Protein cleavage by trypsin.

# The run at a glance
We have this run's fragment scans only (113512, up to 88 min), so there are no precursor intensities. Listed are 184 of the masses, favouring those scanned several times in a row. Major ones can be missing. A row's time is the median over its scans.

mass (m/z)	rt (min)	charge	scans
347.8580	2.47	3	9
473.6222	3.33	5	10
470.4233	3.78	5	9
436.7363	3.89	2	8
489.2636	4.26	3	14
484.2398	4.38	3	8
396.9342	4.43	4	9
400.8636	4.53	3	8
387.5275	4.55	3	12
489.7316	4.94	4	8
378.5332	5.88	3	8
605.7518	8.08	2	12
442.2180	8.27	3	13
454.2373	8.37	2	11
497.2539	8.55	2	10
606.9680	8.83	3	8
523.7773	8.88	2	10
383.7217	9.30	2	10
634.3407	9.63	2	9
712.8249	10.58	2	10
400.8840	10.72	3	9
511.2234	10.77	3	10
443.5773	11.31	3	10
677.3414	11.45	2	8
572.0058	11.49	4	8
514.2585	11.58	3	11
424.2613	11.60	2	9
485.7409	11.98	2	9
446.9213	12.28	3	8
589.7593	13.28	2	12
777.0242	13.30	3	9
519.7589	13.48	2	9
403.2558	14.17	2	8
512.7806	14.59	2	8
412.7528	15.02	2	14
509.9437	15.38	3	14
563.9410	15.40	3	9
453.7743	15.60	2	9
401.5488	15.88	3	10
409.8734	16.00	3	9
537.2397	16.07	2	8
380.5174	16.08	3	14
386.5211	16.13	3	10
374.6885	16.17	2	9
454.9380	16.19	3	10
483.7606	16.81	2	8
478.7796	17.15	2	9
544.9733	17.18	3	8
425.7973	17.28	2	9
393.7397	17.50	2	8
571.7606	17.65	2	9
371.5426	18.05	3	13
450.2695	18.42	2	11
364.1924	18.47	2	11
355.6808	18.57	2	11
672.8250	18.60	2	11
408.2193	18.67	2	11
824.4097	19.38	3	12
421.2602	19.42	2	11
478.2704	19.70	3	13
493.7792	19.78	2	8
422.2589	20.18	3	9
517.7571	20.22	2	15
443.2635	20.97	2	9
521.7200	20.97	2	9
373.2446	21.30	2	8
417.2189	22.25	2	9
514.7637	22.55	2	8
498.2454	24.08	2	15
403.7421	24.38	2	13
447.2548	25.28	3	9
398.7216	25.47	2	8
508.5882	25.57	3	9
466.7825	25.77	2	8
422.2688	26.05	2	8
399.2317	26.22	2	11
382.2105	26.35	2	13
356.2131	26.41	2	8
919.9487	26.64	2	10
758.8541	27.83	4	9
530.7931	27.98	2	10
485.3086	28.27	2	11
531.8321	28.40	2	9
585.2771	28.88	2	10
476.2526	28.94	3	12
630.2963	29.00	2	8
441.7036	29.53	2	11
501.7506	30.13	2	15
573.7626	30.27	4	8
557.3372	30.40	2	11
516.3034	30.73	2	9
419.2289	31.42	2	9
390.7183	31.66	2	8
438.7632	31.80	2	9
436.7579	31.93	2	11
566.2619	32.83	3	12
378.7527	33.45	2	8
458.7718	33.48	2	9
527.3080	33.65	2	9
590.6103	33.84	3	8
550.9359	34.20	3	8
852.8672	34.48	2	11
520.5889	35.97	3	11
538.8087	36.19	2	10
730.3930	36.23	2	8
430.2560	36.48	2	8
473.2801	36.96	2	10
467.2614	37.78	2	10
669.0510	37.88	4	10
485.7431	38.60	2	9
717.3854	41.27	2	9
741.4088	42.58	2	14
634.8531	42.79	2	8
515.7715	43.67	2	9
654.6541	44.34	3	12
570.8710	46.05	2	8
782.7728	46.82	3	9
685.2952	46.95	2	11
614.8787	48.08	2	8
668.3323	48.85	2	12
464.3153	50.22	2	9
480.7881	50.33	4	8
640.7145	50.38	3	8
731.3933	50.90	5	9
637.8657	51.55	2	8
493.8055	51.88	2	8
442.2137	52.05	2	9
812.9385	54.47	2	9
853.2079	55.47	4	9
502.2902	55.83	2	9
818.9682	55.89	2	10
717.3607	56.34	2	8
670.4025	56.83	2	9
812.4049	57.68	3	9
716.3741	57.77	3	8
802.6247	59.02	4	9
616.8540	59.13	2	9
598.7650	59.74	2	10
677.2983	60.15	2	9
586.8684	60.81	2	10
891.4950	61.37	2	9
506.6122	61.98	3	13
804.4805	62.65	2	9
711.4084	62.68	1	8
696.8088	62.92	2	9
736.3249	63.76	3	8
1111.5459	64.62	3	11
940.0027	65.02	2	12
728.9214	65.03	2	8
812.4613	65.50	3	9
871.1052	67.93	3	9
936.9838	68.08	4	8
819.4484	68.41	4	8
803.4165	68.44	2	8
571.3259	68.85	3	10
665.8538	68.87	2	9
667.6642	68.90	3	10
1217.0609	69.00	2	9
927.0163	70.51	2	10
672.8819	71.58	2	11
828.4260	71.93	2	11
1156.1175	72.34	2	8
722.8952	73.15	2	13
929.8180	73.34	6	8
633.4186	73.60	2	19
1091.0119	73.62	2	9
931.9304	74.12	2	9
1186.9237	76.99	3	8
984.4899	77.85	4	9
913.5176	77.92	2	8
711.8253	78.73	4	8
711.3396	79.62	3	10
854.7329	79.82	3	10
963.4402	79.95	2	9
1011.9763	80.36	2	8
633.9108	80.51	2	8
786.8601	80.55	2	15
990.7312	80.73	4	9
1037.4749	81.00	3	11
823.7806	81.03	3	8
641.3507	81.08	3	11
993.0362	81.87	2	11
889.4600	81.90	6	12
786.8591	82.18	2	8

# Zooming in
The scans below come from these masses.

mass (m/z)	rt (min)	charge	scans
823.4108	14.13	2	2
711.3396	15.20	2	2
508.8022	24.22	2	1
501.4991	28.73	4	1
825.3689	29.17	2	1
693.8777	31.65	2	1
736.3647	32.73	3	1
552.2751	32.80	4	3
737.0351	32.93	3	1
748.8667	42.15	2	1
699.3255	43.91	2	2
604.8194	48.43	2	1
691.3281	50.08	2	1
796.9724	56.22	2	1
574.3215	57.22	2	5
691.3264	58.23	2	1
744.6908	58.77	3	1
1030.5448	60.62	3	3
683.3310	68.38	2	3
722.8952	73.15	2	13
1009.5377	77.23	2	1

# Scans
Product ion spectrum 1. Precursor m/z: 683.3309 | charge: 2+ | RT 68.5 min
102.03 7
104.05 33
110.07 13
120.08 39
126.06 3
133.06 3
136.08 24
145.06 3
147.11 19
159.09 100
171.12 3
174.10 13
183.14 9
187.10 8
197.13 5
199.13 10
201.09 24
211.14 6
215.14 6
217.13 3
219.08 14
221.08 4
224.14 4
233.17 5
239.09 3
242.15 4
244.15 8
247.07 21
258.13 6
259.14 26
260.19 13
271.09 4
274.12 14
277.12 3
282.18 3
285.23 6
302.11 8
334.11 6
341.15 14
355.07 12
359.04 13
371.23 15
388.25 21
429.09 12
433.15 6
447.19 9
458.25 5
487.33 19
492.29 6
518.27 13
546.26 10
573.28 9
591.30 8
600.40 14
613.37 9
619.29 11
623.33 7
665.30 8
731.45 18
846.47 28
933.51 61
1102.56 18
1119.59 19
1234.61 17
Candidates: {"MDWSDMLVQLK": "99%"}
Peak annotations: imm M at 104.05; y1 at 147.11; imm W at 159.09; a2 at 219.08; int. QL at 242.15; b2 at 247.07; y2 at 260.19; int. WS at 274.12; int. DW at 302.11; int. SDM at 334.11; y3-NH3 at 371.23; y3 at 388.25; b3 at 433.15; int. SDML at 447.19; y8-H2O^2 at 458.25; y4 at 487.33; y5 at 600.40; y6 at 731.45; y7 at 846.47; y8 at 933.51; y9-NH3 at 1102.56; y9 at 1119.59; y10 at 1234.61

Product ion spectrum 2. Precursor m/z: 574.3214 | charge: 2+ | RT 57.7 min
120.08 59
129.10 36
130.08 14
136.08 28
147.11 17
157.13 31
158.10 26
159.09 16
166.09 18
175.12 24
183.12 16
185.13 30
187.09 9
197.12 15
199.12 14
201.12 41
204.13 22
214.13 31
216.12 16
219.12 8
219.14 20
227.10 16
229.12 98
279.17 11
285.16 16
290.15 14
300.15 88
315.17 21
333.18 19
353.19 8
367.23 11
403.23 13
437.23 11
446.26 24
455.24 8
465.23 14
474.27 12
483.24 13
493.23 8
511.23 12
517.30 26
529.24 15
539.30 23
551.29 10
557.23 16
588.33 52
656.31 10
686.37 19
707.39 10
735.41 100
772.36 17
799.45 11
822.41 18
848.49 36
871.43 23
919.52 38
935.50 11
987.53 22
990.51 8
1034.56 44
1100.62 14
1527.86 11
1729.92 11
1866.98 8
Candidates: {"IDALFAALEGK": "99%"}
Peak annotations: imm F at 120.08; y1 at 147.11; int. AL at 185.13; a2 at 201.12; y2 at 204.13; b2 at 229.12; int. FAA at 290.15; b3 at 300.15; y3-H2O at 315.17; y3 at 333.18; int. ALFA at 403.23; y4 at 446.26; y5 at 517.30; y6 at 588.33; y7 at 735.41; y8 at 848.49; y9 at 919.52; y10 at 1034.56

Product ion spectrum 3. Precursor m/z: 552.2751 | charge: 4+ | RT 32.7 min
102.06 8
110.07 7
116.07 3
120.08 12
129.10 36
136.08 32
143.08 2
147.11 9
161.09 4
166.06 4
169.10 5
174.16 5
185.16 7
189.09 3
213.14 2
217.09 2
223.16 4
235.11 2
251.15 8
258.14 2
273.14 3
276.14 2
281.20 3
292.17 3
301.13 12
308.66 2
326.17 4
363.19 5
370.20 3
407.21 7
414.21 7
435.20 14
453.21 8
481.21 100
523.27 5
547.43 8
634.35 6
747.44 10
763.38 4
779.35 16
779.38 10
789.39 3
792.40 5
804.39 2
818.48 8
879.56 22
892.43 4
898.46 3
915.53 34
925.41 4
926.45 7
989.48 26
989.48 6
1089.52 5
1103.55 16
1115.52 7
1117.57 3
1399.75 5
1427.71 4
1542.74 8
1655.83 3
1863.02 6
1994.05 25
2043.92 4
Candidates: {"YHLHIDFYKPIDTEASEK": "99%"}
Peak annotations: imm E at 102.06; imm H at 110.07; imm F at 120.08; y1-H2O at 129.10; imm Y at 136.08; y2-H2O at 258.14; a2 at 273.14; b4^2 at 276.14; b2 at 301.13; int. PID at 326.17; y3 at 363.19; b3 at 414.21; b12-NH3^2 at 763.38; y7 at 779.35; b6 at 779.38; y8 at 892.43; a7 at 898.46; b7 at 926.45; y9 at 989.48; b8 at 1089.52; precursor^2 at 1103.55; y10 at 1117.57; y12 at 1427.71; y13 at 1542.74; y14 at 1655.83

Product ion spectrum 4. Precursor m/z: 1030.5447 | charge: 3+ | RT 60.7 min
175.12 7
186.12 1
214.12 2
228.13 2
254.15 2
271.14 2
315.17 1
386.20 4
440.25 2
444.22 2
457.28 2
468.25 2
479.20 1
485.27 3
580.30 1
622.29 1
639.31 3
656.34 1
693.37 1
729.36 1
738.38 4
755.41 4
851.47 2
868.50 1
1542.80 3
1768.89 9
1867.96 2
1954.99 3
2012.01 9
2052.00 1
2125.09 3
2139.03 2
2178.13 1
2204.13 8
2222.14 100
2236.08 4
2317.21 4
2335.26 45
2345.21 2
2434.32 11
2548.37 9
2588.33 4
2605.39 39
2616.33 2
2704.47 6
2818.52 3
Candidates: {"ASLNVGNVLPLGSVPEGTIISNVEERPGDR": "99%"}
Peak annotations: y1 at 175.12; int. NV at 214.12; int. LN at 228.13; b3-H2O at 254.15; int. NVG at 271.14; int. SLN at 315.17; b4 at 386.20; y4 at 444.22; a5 at 457.28; b5-NH3 at 468.25; b5 at 485.27; b7-NH3 at 639.31; b7 at 656.34; y6 at 729.36; b8-NH3 at 738.38; b8 at 755.41; b9-NH3 at 851.47; b9 at 868.50; y14 at 1542.80; y16 at 1768.89; y17 at 1867.96; y18 at 1954.99; y19 at 2012.01; y20 at 2125.09; y21-H2O at 2204.13; y21 at 2222.14; y22-H2O at 2317.21; y22 at 2335.26; y23 at 2434.32; y24 at 2548.37; y25-NH3 at 2588.33; y25 at 2605.39; y26 at 2704.47; y27 at 2818.52

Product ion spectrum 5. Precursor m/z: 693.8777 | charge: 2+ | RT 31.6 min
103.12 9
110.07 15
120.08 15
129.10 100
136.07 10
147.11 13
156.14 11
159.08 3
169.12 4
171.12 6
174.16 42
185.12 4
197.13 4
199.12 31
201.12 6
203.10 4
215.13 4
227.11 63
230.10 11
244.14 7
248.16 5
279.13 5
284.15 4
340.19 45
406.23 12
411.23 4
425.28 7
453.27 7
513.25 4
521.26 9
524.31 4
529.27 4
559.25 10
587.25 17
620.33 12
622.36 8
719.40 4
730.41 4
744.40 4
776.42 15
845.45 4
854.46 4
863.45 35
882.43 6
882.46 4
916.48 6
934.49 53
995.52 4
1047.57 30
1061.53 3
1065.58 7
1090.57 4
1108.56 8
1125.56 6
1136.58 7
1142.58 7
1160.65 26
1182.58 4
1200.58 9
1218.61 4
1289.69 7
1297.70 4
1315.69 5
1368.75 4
Candidates: {"PELLASGVVDSATK": "99%"}
Peak annotations: y1-H2O at 129.10; y2 at 248.16; b3 at 340.19; y4 at 406.23; a4 at 425.28; b4 at 453.27; y5 at 521.26; b5 at 524.31; y6 at 620.33; y7 at 719.40; y8 at 776.42; y9 at 863.45; y10-H2O at 916.48; y10 at 934.49; y11 at 1047.57; y12 at 1160.65; y13 at 1289.69

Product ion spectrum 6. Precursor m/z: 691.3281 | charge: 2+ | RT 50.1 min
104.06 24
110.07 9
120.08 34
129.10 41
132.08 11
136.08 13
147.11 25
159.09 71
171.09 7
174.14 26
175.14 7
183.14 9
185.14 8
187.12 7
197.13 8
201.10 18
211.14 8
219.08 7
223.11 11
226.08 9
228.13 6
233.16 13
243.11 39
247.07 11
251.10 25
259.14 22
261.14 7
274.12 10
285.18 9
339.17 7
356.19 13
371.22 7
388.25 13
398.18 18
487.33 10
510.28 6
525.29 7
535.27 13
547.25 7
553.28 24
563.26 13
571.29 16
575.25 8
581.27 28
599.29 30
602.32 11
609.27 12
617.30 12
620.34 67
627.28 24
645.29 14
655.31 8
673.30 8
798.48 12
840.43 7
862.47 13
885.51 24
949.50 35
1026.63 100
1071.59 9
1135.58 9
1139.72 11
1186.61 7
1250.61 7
Against scan 1, the neutral mass is about 15.99 Da heavier. The peaks in common include scan 1's b2, y1, y3 and y4. Shifted by that mass: scan 1's y7 to 862.47, y8 to 949.50, y9 to 1135.58, y10 to 1250.61.
Candidates: {"MDWSDM(ox)LVQLK": "99%"}
Peak annotations: y1 at 147.11; imm W at 159.09; a2 at 219.08; b2 at 247.07; y3 at 388.25; y4 at 487.33; y10-NH3^2 at 617.30; y7 at 862.47; y8-CH4SO at 885.51; y8 at 949.50; y9-CH4SO at 1071.59; y9 at 1135.58; y10-CH4SO at 1186.61; y10 at 1250.61

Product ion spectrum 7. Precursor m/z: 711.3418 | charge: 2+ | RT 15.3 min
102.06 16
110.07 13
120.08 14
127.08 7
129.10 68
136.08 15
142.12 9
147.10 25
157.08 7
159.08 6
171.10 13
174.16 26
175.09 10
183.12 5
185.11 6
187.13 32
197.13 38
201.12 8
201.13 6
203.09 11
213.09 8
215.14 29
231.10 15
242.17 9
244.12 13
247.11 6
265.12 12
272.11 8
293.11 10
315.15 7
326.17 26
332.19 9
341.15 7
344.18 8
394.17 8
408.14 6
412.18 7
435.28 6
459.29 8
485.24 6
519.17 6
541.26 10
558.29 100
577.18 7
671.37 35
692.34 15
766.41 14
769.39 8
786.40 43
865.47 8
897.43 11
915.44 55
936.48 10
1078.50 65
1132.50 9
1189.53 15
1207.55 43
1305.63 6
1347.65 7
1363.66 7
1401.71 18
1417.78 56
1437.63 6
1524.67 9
Candidates: {"ITEYEDLPENAK": "99%"}
Peak annotations: imm E at 102.06; imm Y at 136.08; b2-H2O at 197.13; y2-NH3 at 201.12; b2 at 215.14; int. TE at 231.10; int. EY-CO at 265.12; int. EY at 293.11; b3-H2O at 326.17; y3 at 332.19; int. PEN at 341.15; b3 at 344.18; int. YED at 408.14; int. PENA at 412.18; y5-NH3 at 541.26; y5 at 558.29; y6 at 671.37; y7 at 786.40; y8-H2O at 897.43; y8 at 915.44; y9 at 1078.50; y10-H2O at 1189.53; y10 at 1207.55

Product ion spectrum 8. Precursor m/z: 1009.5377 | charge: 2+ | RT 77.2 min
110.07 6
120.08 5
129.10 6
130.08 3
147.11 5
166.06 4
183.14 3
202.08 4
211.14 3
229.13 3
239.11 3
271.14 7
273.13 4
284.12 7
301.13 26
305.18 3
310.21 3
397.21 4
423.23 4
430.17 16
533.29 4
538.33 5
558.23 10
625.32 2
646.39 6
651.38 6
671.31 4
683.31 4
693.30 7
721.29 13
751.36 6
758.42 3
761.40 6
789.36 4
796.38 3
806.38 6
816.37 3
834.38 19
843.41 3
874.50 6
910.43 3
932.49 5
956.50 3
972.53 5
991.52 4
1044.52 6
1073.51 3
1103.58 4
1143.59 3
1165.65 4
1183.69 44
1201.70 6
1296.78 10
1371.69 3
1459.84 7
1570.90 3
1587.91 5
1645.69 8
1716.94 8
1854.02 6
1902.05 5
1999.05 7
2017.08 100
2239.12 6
Candidates: {"YHEQYLPLVIDIIDSAK with an M+1 precursor": "99%"}
Peak annotations: imm H at 110.07; y1-H2O at 129.10; y1 at 147.11; int. LP at 211.14; a2 at 273.13; b2 at 301.13; y3 at 305.18; int. PLV at 310.21; b3 at 430.17; y5 at 533.29; int. PLVID at 538.33; b4 at 558.23; y6 at 646.39; a5 at 693.30; b5 at 721.29; y7 at 761.40; a6 at 806.38; b6-H2O at 816.37; b6 at 834.38; y8 at 874.50; b8 at 1044.52; b9 at 1143.59; y11 at 1183.69; y12 at 1296.78; b11 at 1371.69; y13 at 1459.84; y14-NH3 at 1570.90; y14 at 1587.91; y15 at 1716.94; y16 at 1854.02; precursor at 2017.08

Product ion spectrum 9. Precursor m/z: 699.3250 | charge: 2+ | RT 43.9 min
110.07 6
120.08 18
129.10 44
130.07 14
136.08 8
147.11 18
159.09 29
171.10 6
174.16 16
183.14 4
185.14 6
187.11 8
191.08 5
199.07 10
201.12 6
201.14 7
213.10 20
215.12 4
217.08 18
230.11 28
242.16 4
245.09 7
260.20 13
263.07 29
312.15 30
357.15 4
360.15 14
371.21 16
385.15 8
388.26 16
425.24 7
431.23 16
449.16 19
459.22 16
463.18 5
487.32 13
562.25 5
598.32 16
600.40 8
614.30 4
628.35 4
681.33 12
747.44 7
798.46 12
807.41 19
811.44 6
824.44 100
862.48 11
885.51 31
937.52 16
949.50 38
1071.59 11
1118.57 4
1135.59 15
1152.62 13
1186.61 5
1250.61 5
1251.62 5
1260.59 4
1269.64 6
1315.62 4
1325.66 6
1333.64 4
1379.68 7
Against scan 6, this peptide measures about 15.99 Da heavier. The peaks in common include scan 6's y1, y3, y4, y7, y8, y9 and y10. Moved by the same mass: that scan's b2 to 263.07.
Candidates: {"M(ox)DWSDM(ox)LVQLK": "99%"}
Peak annotations: y1 at 147.11; imm W at 159.09; b2-CH4SO at 199.07; y2 at 260.20; b2 at 263.07; b3-CH4SO at 385.15; y3 at 388.26; b3 at 449.16; int. SDM(ox)L at 463.18; y4 at 487.32; y5 at 600.40; y6 at 747.44; y7 at 862.48; y8-CH4SO at 885.51; y8 at 949.50; y9-CH4SO at 1071.59; y9-NH3 at 1118.57; y9 at 1135.59; y10-CH4SO at 1186.61; y10 at 1250.61; y10 M+1 at 1251.62

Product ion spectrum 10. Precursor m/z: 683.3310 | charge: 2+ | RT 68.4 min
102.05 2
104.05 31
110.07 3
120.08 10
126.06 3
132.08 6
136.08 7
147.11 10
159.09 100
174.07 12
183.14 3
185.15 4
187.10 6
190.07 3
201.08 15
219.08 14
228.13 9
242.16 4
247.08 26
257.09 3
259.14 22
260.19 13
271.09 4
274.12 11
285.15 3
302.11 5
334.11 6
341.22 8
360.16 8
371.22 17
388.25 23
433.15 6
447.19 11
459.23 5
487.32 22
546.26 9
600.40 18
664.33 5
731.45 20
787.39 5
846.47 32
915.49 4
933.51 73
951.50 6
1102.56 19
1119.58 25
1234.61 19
Same precursor as scan 1 and at about the same time. Shared peaks include scan 1's y1, y3, y4, y6, y7, y8, y9 and y10.
Candidates: {"MDWSDMLVQLK": "99%"}
Peak annotations: imm M at 104.05; y1 at 147.11; imm W at 159.09; a2 at 219.08; int. VQ at 228.13; b2 at 247.08; int. WS at 274.12; int. DW at 302.11; int. SDM at 334.11; int. LVQ at 341.22; int. DML at 360.16; y3 at 388.25; b3 at 433.15; int. SDML at 447.19; int. DMLV at 459.23; y4 at 487.32; y6 at 731.45; y7 at 846.47; y8-H2O at 915.49; y8 at 933.51; y9-NH3 at 1102.56; y9 at 1119.58; y10 at 1234.61

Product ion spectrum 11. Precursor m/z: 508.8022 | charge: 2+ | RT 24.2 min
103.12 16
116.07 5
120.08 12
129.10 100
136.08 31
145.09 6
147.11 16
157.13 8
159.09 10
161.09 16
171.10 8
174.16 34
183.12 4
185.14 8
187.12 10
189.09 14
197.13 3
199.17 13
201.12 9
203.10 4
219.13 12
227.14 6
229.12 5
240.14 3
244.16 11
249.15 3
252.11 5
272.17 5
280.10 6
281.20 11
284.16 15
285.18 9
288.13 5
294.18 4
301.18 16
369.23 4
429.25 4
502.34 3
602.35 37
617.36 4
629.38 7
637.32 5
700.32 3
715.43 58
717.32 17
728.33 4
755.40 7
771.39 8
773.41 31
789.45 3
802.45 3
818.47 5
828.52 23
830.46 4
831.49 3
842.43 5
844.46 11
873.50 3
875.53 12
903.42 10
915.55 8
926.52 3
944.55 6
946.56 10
Candidates: {"TSIIKASPSL": "98%"}
Peak annotations: a2 at 161.09; b2 at 189.09; y2-H2O at 201.12; y2 at 219.13; b3-H2O at 284.16; y6 at 602.35; y7 at 715.43; y8 at 828.52; y9 at 915.55

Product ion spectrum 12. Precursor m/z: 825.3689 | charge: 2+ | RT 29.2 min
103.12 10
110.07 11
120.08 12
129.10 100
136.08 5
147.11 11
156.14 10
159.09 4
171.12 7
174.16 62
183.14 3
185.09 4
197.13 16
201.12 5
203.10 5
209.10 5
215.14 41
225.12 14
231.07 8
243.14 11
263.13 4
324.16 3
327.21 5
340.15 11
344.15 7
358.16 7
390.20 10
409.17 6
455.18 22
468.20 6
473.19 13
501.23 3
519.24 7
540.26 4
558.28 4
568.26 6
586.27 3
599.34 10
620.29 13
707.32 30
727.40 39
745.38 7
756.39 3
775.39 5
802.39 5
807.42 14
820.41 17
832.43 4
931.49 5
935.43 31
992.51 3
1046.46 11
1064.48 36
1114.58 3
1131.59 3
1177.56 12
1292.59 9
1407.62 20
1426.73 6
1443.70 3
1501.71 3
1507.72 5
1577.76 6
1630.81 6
Candidates: {"EIDDLEDLSTENEK": "90%"}
Peak annotations: int. LS at 201.12; a2 at 215.14; b2 at 243.14; b3-H2O at 340.15; int. IDD at 344.15; b3 at 358.16; y3 at 390.20; b4-H2O at 455.18; b4 at 473.19; y4-H2O at 501.23; y4 at 519.24; a5 at 558.28; b5-H2O at 568.26; b5 at 586.27; y5 at 620.29; y6 at 707.32; y7-H2O at 802.39; y7 at 820.41; y8 at 935.43; y9-H2O at 1046.46; y9 at 1064.48; y10 at 1177.56; y11 at 1292.59; y12 at 1407.62

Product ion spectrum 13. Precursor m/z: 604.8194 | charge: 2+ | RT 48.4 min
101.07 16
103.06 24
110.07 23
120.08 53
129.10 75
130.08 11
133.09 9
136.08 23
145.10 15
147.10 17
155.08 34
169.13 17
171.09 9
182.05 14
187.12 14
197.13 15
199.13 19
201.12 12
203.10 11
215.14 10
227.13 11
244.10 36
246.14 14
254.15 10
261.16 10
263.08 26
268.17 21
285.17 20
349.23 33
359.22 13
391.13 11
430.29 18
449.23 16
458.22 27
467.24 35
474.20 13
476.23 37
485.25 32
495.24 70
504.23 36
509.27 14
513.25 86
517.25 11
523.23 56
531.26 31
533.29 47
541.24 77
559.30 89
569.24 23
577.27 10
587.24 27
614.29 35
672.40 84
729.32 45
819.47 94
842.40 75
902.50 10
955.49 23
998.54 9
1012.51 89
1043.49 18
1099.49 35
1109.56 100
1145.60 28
Candidates: {"VPGIIDFYER": "99%"}
Peak annotations: imm F at 120.08; imm Y at 136.08; b2 at 197.13; b3 at 254.15; int. PGI at 268.17; y4 at 614.29; y5 at 729.32; y6 at 842.40; y7 at 955.49; y8 at 1012.51; y9 at 1109.56

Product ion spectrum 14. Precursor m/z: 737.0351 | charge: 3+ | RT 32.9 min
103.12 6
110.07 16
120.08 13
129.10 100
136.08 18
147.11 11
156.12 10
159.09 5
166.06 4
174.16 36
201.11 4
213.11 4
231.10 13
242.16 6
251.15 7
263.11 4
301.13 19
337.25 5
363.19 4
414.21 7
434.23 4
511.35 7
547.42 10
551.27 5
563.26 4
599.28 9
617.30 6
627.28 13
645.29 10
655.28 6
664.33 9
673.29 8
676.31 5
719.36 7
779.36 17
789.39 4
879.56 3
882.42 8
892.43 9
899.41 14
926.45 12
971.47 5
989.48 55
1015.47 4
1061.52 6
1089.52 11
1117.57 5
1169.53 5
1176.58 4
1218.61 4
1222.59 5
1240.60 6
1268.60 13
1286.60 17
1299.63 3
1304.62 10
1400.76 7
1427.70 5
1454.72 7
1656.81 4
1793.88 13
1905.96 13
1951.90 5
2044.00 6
Candidates: {"YHLHIDFYKPIDTEASEK with an M+3 precursor": "99%"}
Peak annotations: imm H at 110.07; imm F at 120.08; y1-H2O at 129.10; imm Y at 136.08; b2 at 301.13; y3 at 363.19; b3 at 414.21; y4 at 434.23; b4 at 551.27; y5 at 563.26; y8 at 892.43; b7 at 926.45; y9-H2O at 971.47; y9 at 989.48; a8 at 1061.52; b8 at 1089.52; y10 at 1117.57; y12 at 1427.70; y16 at 1905.96

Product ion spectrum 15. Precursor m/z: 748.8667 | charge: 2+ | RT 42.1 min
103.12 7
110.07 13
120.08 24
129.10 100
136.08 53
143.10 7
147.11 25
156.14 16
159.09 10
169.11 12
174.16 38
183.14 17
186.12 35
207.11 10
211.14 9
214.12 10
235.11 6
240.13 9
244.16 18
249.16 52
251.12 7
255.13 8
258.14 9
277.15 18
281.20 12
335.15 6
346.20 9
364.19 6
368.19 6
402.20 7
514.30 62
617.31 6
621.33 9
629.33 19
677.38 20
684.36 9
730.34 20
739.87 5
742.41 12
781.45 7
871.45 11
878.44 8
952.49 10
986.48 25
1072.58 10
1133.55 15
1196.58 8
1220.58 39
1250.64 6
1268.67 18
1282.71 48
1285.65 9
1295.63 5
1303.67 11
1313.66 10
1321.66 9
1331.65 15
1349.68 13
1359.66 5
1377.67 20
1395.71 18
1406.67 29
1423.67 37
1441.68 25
Candidates: {"IYSFDELDPAAQK": "99%"}
Peak annotations: imm F at 120.08; y1-H2O at 129.10; imm Y at 136.08; y1 at 147.11; a2 at 249.16; y2-NH3 at 258.14; b2 at 277.15; b3 at 364.19; int. PAAQ at 368.19; y5 at 514.30; y6 at 629.33; precursor-H2O^2 at 739.87; y7 at 742.41; y8 at 871.45; y9 at 986.48; y10 at 1133.55; y11 at 1220.58

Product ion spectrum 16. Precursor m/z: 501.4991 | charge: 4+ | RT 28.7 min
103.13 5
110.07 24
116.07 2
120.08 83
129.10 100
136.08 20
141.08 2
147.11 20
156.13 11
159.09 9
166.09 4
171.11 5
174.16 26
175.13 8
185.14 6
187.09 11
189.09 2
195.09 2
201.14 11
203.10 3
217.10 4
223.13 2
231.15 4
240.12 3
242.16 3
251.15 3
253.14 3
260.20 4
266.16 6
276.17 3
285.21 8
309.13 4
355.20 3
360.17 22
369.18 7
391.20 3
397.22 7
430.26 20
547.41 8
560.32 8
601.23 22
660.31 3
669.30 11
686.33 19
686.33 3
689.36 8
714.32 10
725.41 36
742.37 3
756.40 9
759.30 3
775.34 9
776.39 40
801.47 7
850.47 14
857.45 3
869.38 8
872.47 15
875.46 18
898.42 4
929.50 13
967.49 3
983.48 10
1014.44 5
Candidates: {"YEHGNIQDGLVSEYLHK with an M+1 precursor": "90%"}
Peak annotations: imm H at 110.07; y1-H2O at 129.10; imm Y at 136.08; int. HGN at 309.13; y4 at 560.32; b5 at 601.23; a6 at 686.33; y5 at 689.36; b6 at 714.32; y6 at 776.39; y7-H2O at 857.45; y7 at 875.46; b9 at 1014.44

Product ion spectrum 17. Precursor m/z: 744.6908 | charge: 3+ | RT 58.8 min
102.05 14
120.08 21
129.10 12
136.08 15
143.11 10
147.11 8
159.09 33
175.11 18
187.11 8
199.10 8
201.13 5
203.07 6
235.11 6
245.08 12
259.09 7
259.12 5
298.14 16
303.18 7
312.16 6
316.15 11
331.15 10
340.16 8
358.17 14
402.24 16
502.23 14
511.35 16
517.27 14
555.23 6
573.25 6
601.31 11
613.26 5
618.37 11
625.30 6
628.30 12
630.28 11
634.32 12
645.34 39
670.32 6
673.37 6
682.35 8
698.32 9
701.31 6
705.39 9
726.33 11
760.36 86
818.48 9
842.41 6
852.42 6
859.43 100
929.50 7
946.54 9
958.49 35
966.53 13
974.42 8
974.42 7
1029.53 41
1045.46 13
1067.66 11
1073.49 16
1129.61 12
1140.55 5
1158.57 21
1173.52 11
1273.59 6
Candidates: {"DSLWQSENLEAVVDQDVQR with an M+1 precursor": "90%"}
Peak annotations: imm E at 102.05; imm W at 159.09; b2 at 203.07; b3-H2O at 298.14; y2 at 303.18; b3 at 316.15; y3 at 402.24; b4 at 502.23; y4 at 517.27; b5-NH3 at 613.26; y5-NH3 at 628.30; b5 at 630.28; y5 at 645.34; y6 at 760.36; y7-NH3 at 842.41; y7 at 859.43; y8 at 958.49; y9 at 1029.53; b9 at 1073.49; y10-H2O at 1140.55; y10 at 1158.57; b11 at 1273.59

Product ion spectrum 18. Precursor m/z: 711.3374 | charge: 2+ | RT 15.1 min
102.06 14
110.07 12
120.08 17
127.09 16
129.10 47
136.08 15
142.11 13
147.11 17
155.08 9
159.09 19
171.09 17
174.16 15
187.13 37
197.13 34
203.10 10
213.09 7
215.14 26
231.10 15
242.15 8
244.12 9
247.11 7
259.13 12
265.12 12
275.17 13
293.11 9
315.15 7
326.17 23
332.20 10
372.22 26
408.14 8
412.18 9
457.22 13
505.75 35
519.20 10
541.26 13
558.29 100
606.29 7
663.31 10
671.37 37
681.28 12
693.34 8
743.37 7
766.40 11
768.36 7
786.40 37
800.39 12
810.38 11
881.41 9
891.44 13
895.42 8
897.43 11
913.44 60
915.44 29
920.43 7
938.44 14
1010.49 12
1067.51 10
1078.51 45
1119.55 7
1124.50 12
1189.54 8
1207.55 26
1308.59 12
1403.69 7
The same precursor as scan 7 and at about the same time. The peaks in common include scan 7's b2, y3, y5, y6, y7, y8, y9 and y10.
Candidates: {"ITEYEDLPENAK": "90%"}
Peak annotations: imm E at 102.06; imm Y at 136.08; y1 at 147.11; b2-H2O at 197.13; b2 at 215.14; b3-H2O at 326.17; y3 at 332.20; int. YED at 408.14; int. PENA at 412.18; y5-NH3 at 541.26; y5 at 558.29; y6 at 671.37; y7 at 786.40; y8-H2O at 897.43; y8 at 915.44; y9 at 1078.51; y10-H2O at 1189.54; y10 at 1207.55; y11 at 1308.59

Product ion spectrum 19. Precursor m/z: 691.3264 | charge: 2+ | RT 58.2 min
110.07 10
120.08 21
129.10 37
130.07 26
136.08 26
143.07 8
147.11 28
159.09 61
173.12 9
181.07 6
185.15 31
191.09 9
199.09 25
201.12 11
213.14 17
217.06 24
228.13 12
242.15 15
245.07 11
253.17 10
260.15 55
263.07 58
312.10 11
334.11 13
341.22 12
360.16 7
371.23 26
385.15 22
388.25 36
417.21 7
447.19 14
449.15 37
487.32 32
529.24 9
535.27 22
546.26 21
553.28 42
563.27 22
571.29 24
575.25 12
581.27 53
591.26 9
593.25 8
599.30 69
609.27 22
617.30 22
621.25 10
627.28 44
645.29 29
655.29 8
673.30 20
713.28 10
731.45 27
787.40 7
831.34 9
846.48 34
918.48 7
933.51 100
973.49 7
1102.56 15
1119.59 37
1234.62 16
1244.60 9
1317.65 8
The same precursor as scan 6, but 8 min later. A modification may sit on another residue here, which would move the fragments between the two sites. Recurring here: scan 6's y1, y3 and y4.
Candidates: {"M(ox)DWSDMLVQLK": "99%"}
Peak annotations: y1 at 147.11; imm W at 159.09; b2 at 263.07; int. SDM at 334.11; int. LVQ at 341.22; int. DML at 360.16; y3-NH3 at 371.23; b3-CH4SO at 385.15; y3 at 388.25; int. SDML at 447.19; b3 at 449.15; y4 at 487.32; y6 at 731.45; y7 at 846.48; y8 at 933.51; y9-NH3 at 1102.56; y9 at 1119.59; y10 at 1234.62

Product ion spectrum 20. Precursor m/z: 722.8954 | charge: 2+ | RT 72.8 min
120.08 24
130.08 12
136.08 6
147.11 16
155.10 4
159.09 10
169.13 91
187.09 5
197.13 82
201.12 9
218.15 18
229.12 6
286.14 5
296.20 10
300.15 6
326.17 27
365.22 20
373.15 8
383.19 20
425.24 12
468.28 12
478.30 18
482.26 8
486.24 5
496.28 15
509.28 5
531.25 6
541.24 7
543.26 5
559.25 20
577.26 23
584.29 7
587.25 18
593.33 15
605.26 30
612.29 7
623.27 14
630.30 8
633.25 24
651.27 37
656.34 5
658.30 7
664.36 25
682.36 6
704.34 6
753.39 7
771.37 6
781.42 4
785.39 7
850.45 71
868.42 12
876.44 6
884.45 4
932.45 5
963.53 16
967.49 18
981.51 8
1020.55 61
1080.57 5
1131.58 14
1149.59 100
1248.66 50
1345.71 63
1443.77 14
Candidates: {"VPVEGIWADIFAK": "99%"}
Peak annotations: imm F at 120.08; y1 at 147.11; a2 at 169.13; b2 at 197.13; y2-NH3 at 201.12; y2 at 218.15; int. VE at 229.12; int. VEG at 286.14; b3 at 296.20; int. EGI at 300.15; int. PVE at 326.17; y3 at 365.22; int. WAD at 373.15; int. PVEG at 383.19; b4 at 425.24; y4 at 478.30; b5 at 482.26; int. EGIW at 486.24; int. PVEGI at 496.28; y5 at 593.33; y6 at 664.36; int. PVEGIW at 682.36; b7 at 781.42; y7 at 850.45; y8 at 963.53; b9 at 967.49; y9 at 1020.55; b10 at 1080.57; y10-H2O at 1131.58; y10 at 1149.59; y11 at 1248.66; y12 at 1345.71

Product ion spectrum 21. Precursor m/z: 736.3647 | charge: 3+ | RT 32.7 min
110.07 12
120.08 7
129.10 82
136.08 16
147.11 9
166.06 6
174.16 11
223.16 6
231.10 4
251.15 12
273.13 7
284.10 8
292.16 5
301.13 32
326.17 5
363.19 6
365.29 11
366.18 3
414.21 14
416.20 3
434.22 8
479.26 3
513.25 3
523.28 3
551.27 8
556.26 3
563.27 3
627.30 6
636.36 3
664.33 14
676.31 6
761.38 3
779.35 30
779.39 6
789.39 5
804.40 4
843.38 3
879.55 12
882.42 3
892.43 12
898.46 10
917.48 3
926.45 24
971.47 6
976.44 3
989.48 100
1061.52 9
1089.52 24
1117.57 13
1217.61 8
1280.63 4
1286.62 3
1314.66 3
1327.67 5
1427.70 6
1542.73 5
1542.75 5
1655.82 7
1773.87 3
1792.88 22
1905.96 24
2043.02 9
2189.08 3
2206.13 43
Candidates: {"YHLHIDFYKPIDTEASEK with an M+1 precursor": "99%"}
Peak annotations: imm H at 110.07; imm F at 120.08; y1-H2O at 129.10; imm Y at 136.08; int. HL-CO at 223.16; int. TE at 231.10; int. HL at 251.15; a2 at 273.13; int. YK at 292.16; b2 at 301.13; int. PID at 326.17; int. HID at 366.18; b3 at 414.21; y4 at 434.22; int. LHID at 479.26; int. HIDF at 513.25; a4 at 523.28; b4 at 551.27; int. PIDTE at 556.26; y5 at 563.27; int. PIDTEA at 627.30; b6-H2O at 761.38; b6 at 779.39; y8 at 892.43; a7 at 898.46; b7 at 926.45; y9-H2O at 971.47; y9 at 989.48; a8 at 1061.52; b8 at 1089.52; y10 at 1117.57; b9 at 1217.61; y11 at 1280.63; b10 at 1314.66; y12 at 1427.70; y13 at 1542.73; y14 at 1655.82; y15 at 1792.88; y16 at 1905.96; y17 at 2043.02

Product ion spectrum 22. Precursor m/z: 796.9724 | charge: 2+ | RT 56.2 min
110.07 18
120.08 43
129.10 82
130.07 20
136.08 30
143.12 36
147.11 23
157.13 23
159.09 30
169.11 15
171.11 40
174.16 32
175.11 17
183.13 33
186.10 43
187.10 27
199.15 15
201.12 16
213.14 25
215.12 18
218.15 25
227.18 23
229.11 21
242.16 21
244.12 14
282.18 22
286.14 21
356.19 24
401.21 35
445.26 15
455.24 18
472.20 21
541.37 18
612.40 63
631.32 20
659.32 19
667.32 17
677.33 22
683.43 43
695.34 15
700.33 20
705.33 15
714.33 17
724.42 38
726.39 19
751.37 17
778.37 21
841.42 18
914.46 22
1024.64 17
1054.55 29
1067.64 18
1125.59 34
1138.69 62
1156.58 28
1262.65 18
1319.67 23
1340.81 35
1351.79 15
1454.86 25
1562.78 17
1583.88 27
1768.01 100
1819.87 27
Candidates: {"AVANVNDIIAPALIKA": "99%"}
Peak annotations: a2 at 143.12; b2 at 171.11; y2-NH3 at 201.12; y2 at 218.15; int. IAP at 282.18; b4 at 356.19; y6 at 612.40; b7-NH3 at 667.32; y7 at 683.43; y10 at 1024.64; y11 at 1138.69; y13 at 1351.79

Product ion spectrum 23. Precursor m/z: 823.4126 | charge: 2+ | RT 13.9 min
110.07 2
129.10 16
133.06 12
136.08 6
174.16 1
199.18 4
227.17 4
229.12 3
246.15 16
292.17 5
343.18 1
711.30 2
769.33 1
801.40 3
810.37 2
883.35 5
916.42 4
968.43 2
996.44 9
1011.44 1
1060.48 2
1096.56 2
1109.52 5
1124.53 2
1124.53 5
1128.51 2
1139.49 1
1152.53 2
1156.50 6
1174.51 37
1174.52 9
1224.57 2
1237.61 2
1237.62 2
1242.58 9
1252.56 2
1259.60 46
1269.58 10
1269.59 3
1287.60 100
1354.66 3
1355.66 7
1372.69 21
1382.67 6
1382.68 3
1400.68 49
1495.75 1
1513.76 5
Candidates: {"YKGEVSHDGSNLIIN": "98%"}
Peak annotations: imm H at 110.07; y1 at 133.06; imm Y at 136.08; int. LI-CO at 199.18; int. LI at 227.17; y2-NH3 at 229.12; y2 at 246.15; b2 at 292.17; b8 at 916.42; b10 at 1060.48; b11-H2O at 1156.50; b11 at 1174.51; a12 at 1259.60; b12-H2O at 1269.59; b12 at 1287.60; y13 at 1354.66; a13 at 1372.69; b13-H2O at 1382.67; b13 at 1400.68; b14-H2O at 1495.75; b14 at 1513.76

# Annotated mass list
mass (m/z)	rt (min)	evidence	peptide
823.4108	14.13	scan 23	YKGEVSHDGSNLIIN
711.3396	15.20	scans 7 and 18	ITEYEDLPENAK
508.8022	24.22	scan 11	TSIIKASPSL
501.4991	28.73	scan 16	YEHGNIQDGLVSEYLHK with an M+1 precursor
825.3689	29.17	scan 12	EIDDLEDLSTENEK
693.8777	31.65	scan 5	PELLASGVVDSATK
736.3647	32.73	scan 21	YHLHIDFYKPIDTEASEK with an M+1 precursor
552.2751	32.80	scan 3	YHLHIDFYKPIDTEASEK
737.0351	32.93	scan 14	YHLHIDFYKPIDTEASEK with an M+3 precursor
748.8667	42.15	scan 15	IYSFDELDPAAQK
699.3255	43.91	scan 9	M(ox)DWSDM(ox)LVQLK
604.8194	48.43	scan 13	VPGIIDFYER
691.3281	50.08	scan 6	MDWSDM(ox)LVQLK
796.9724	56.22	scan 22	AVANVNDIIAPALIKA
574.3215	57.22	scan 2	IDALFAALEGK
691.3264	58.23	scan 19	M(ox)DWSDMLVQLK
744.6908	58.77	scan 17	DSLWQSENLEAVVDQDVQR with an M+1 precursor
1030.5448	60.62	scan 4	ASLNVGNVLPLGSVPEGTIISNVEERPGDR
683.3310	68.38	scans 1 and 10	MDWSDMLVQLK
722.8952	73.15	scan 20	VPVEGIWADIFAK
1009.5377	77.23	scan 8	YHEQYLPLVIDIIDSAK with an M+1 precursor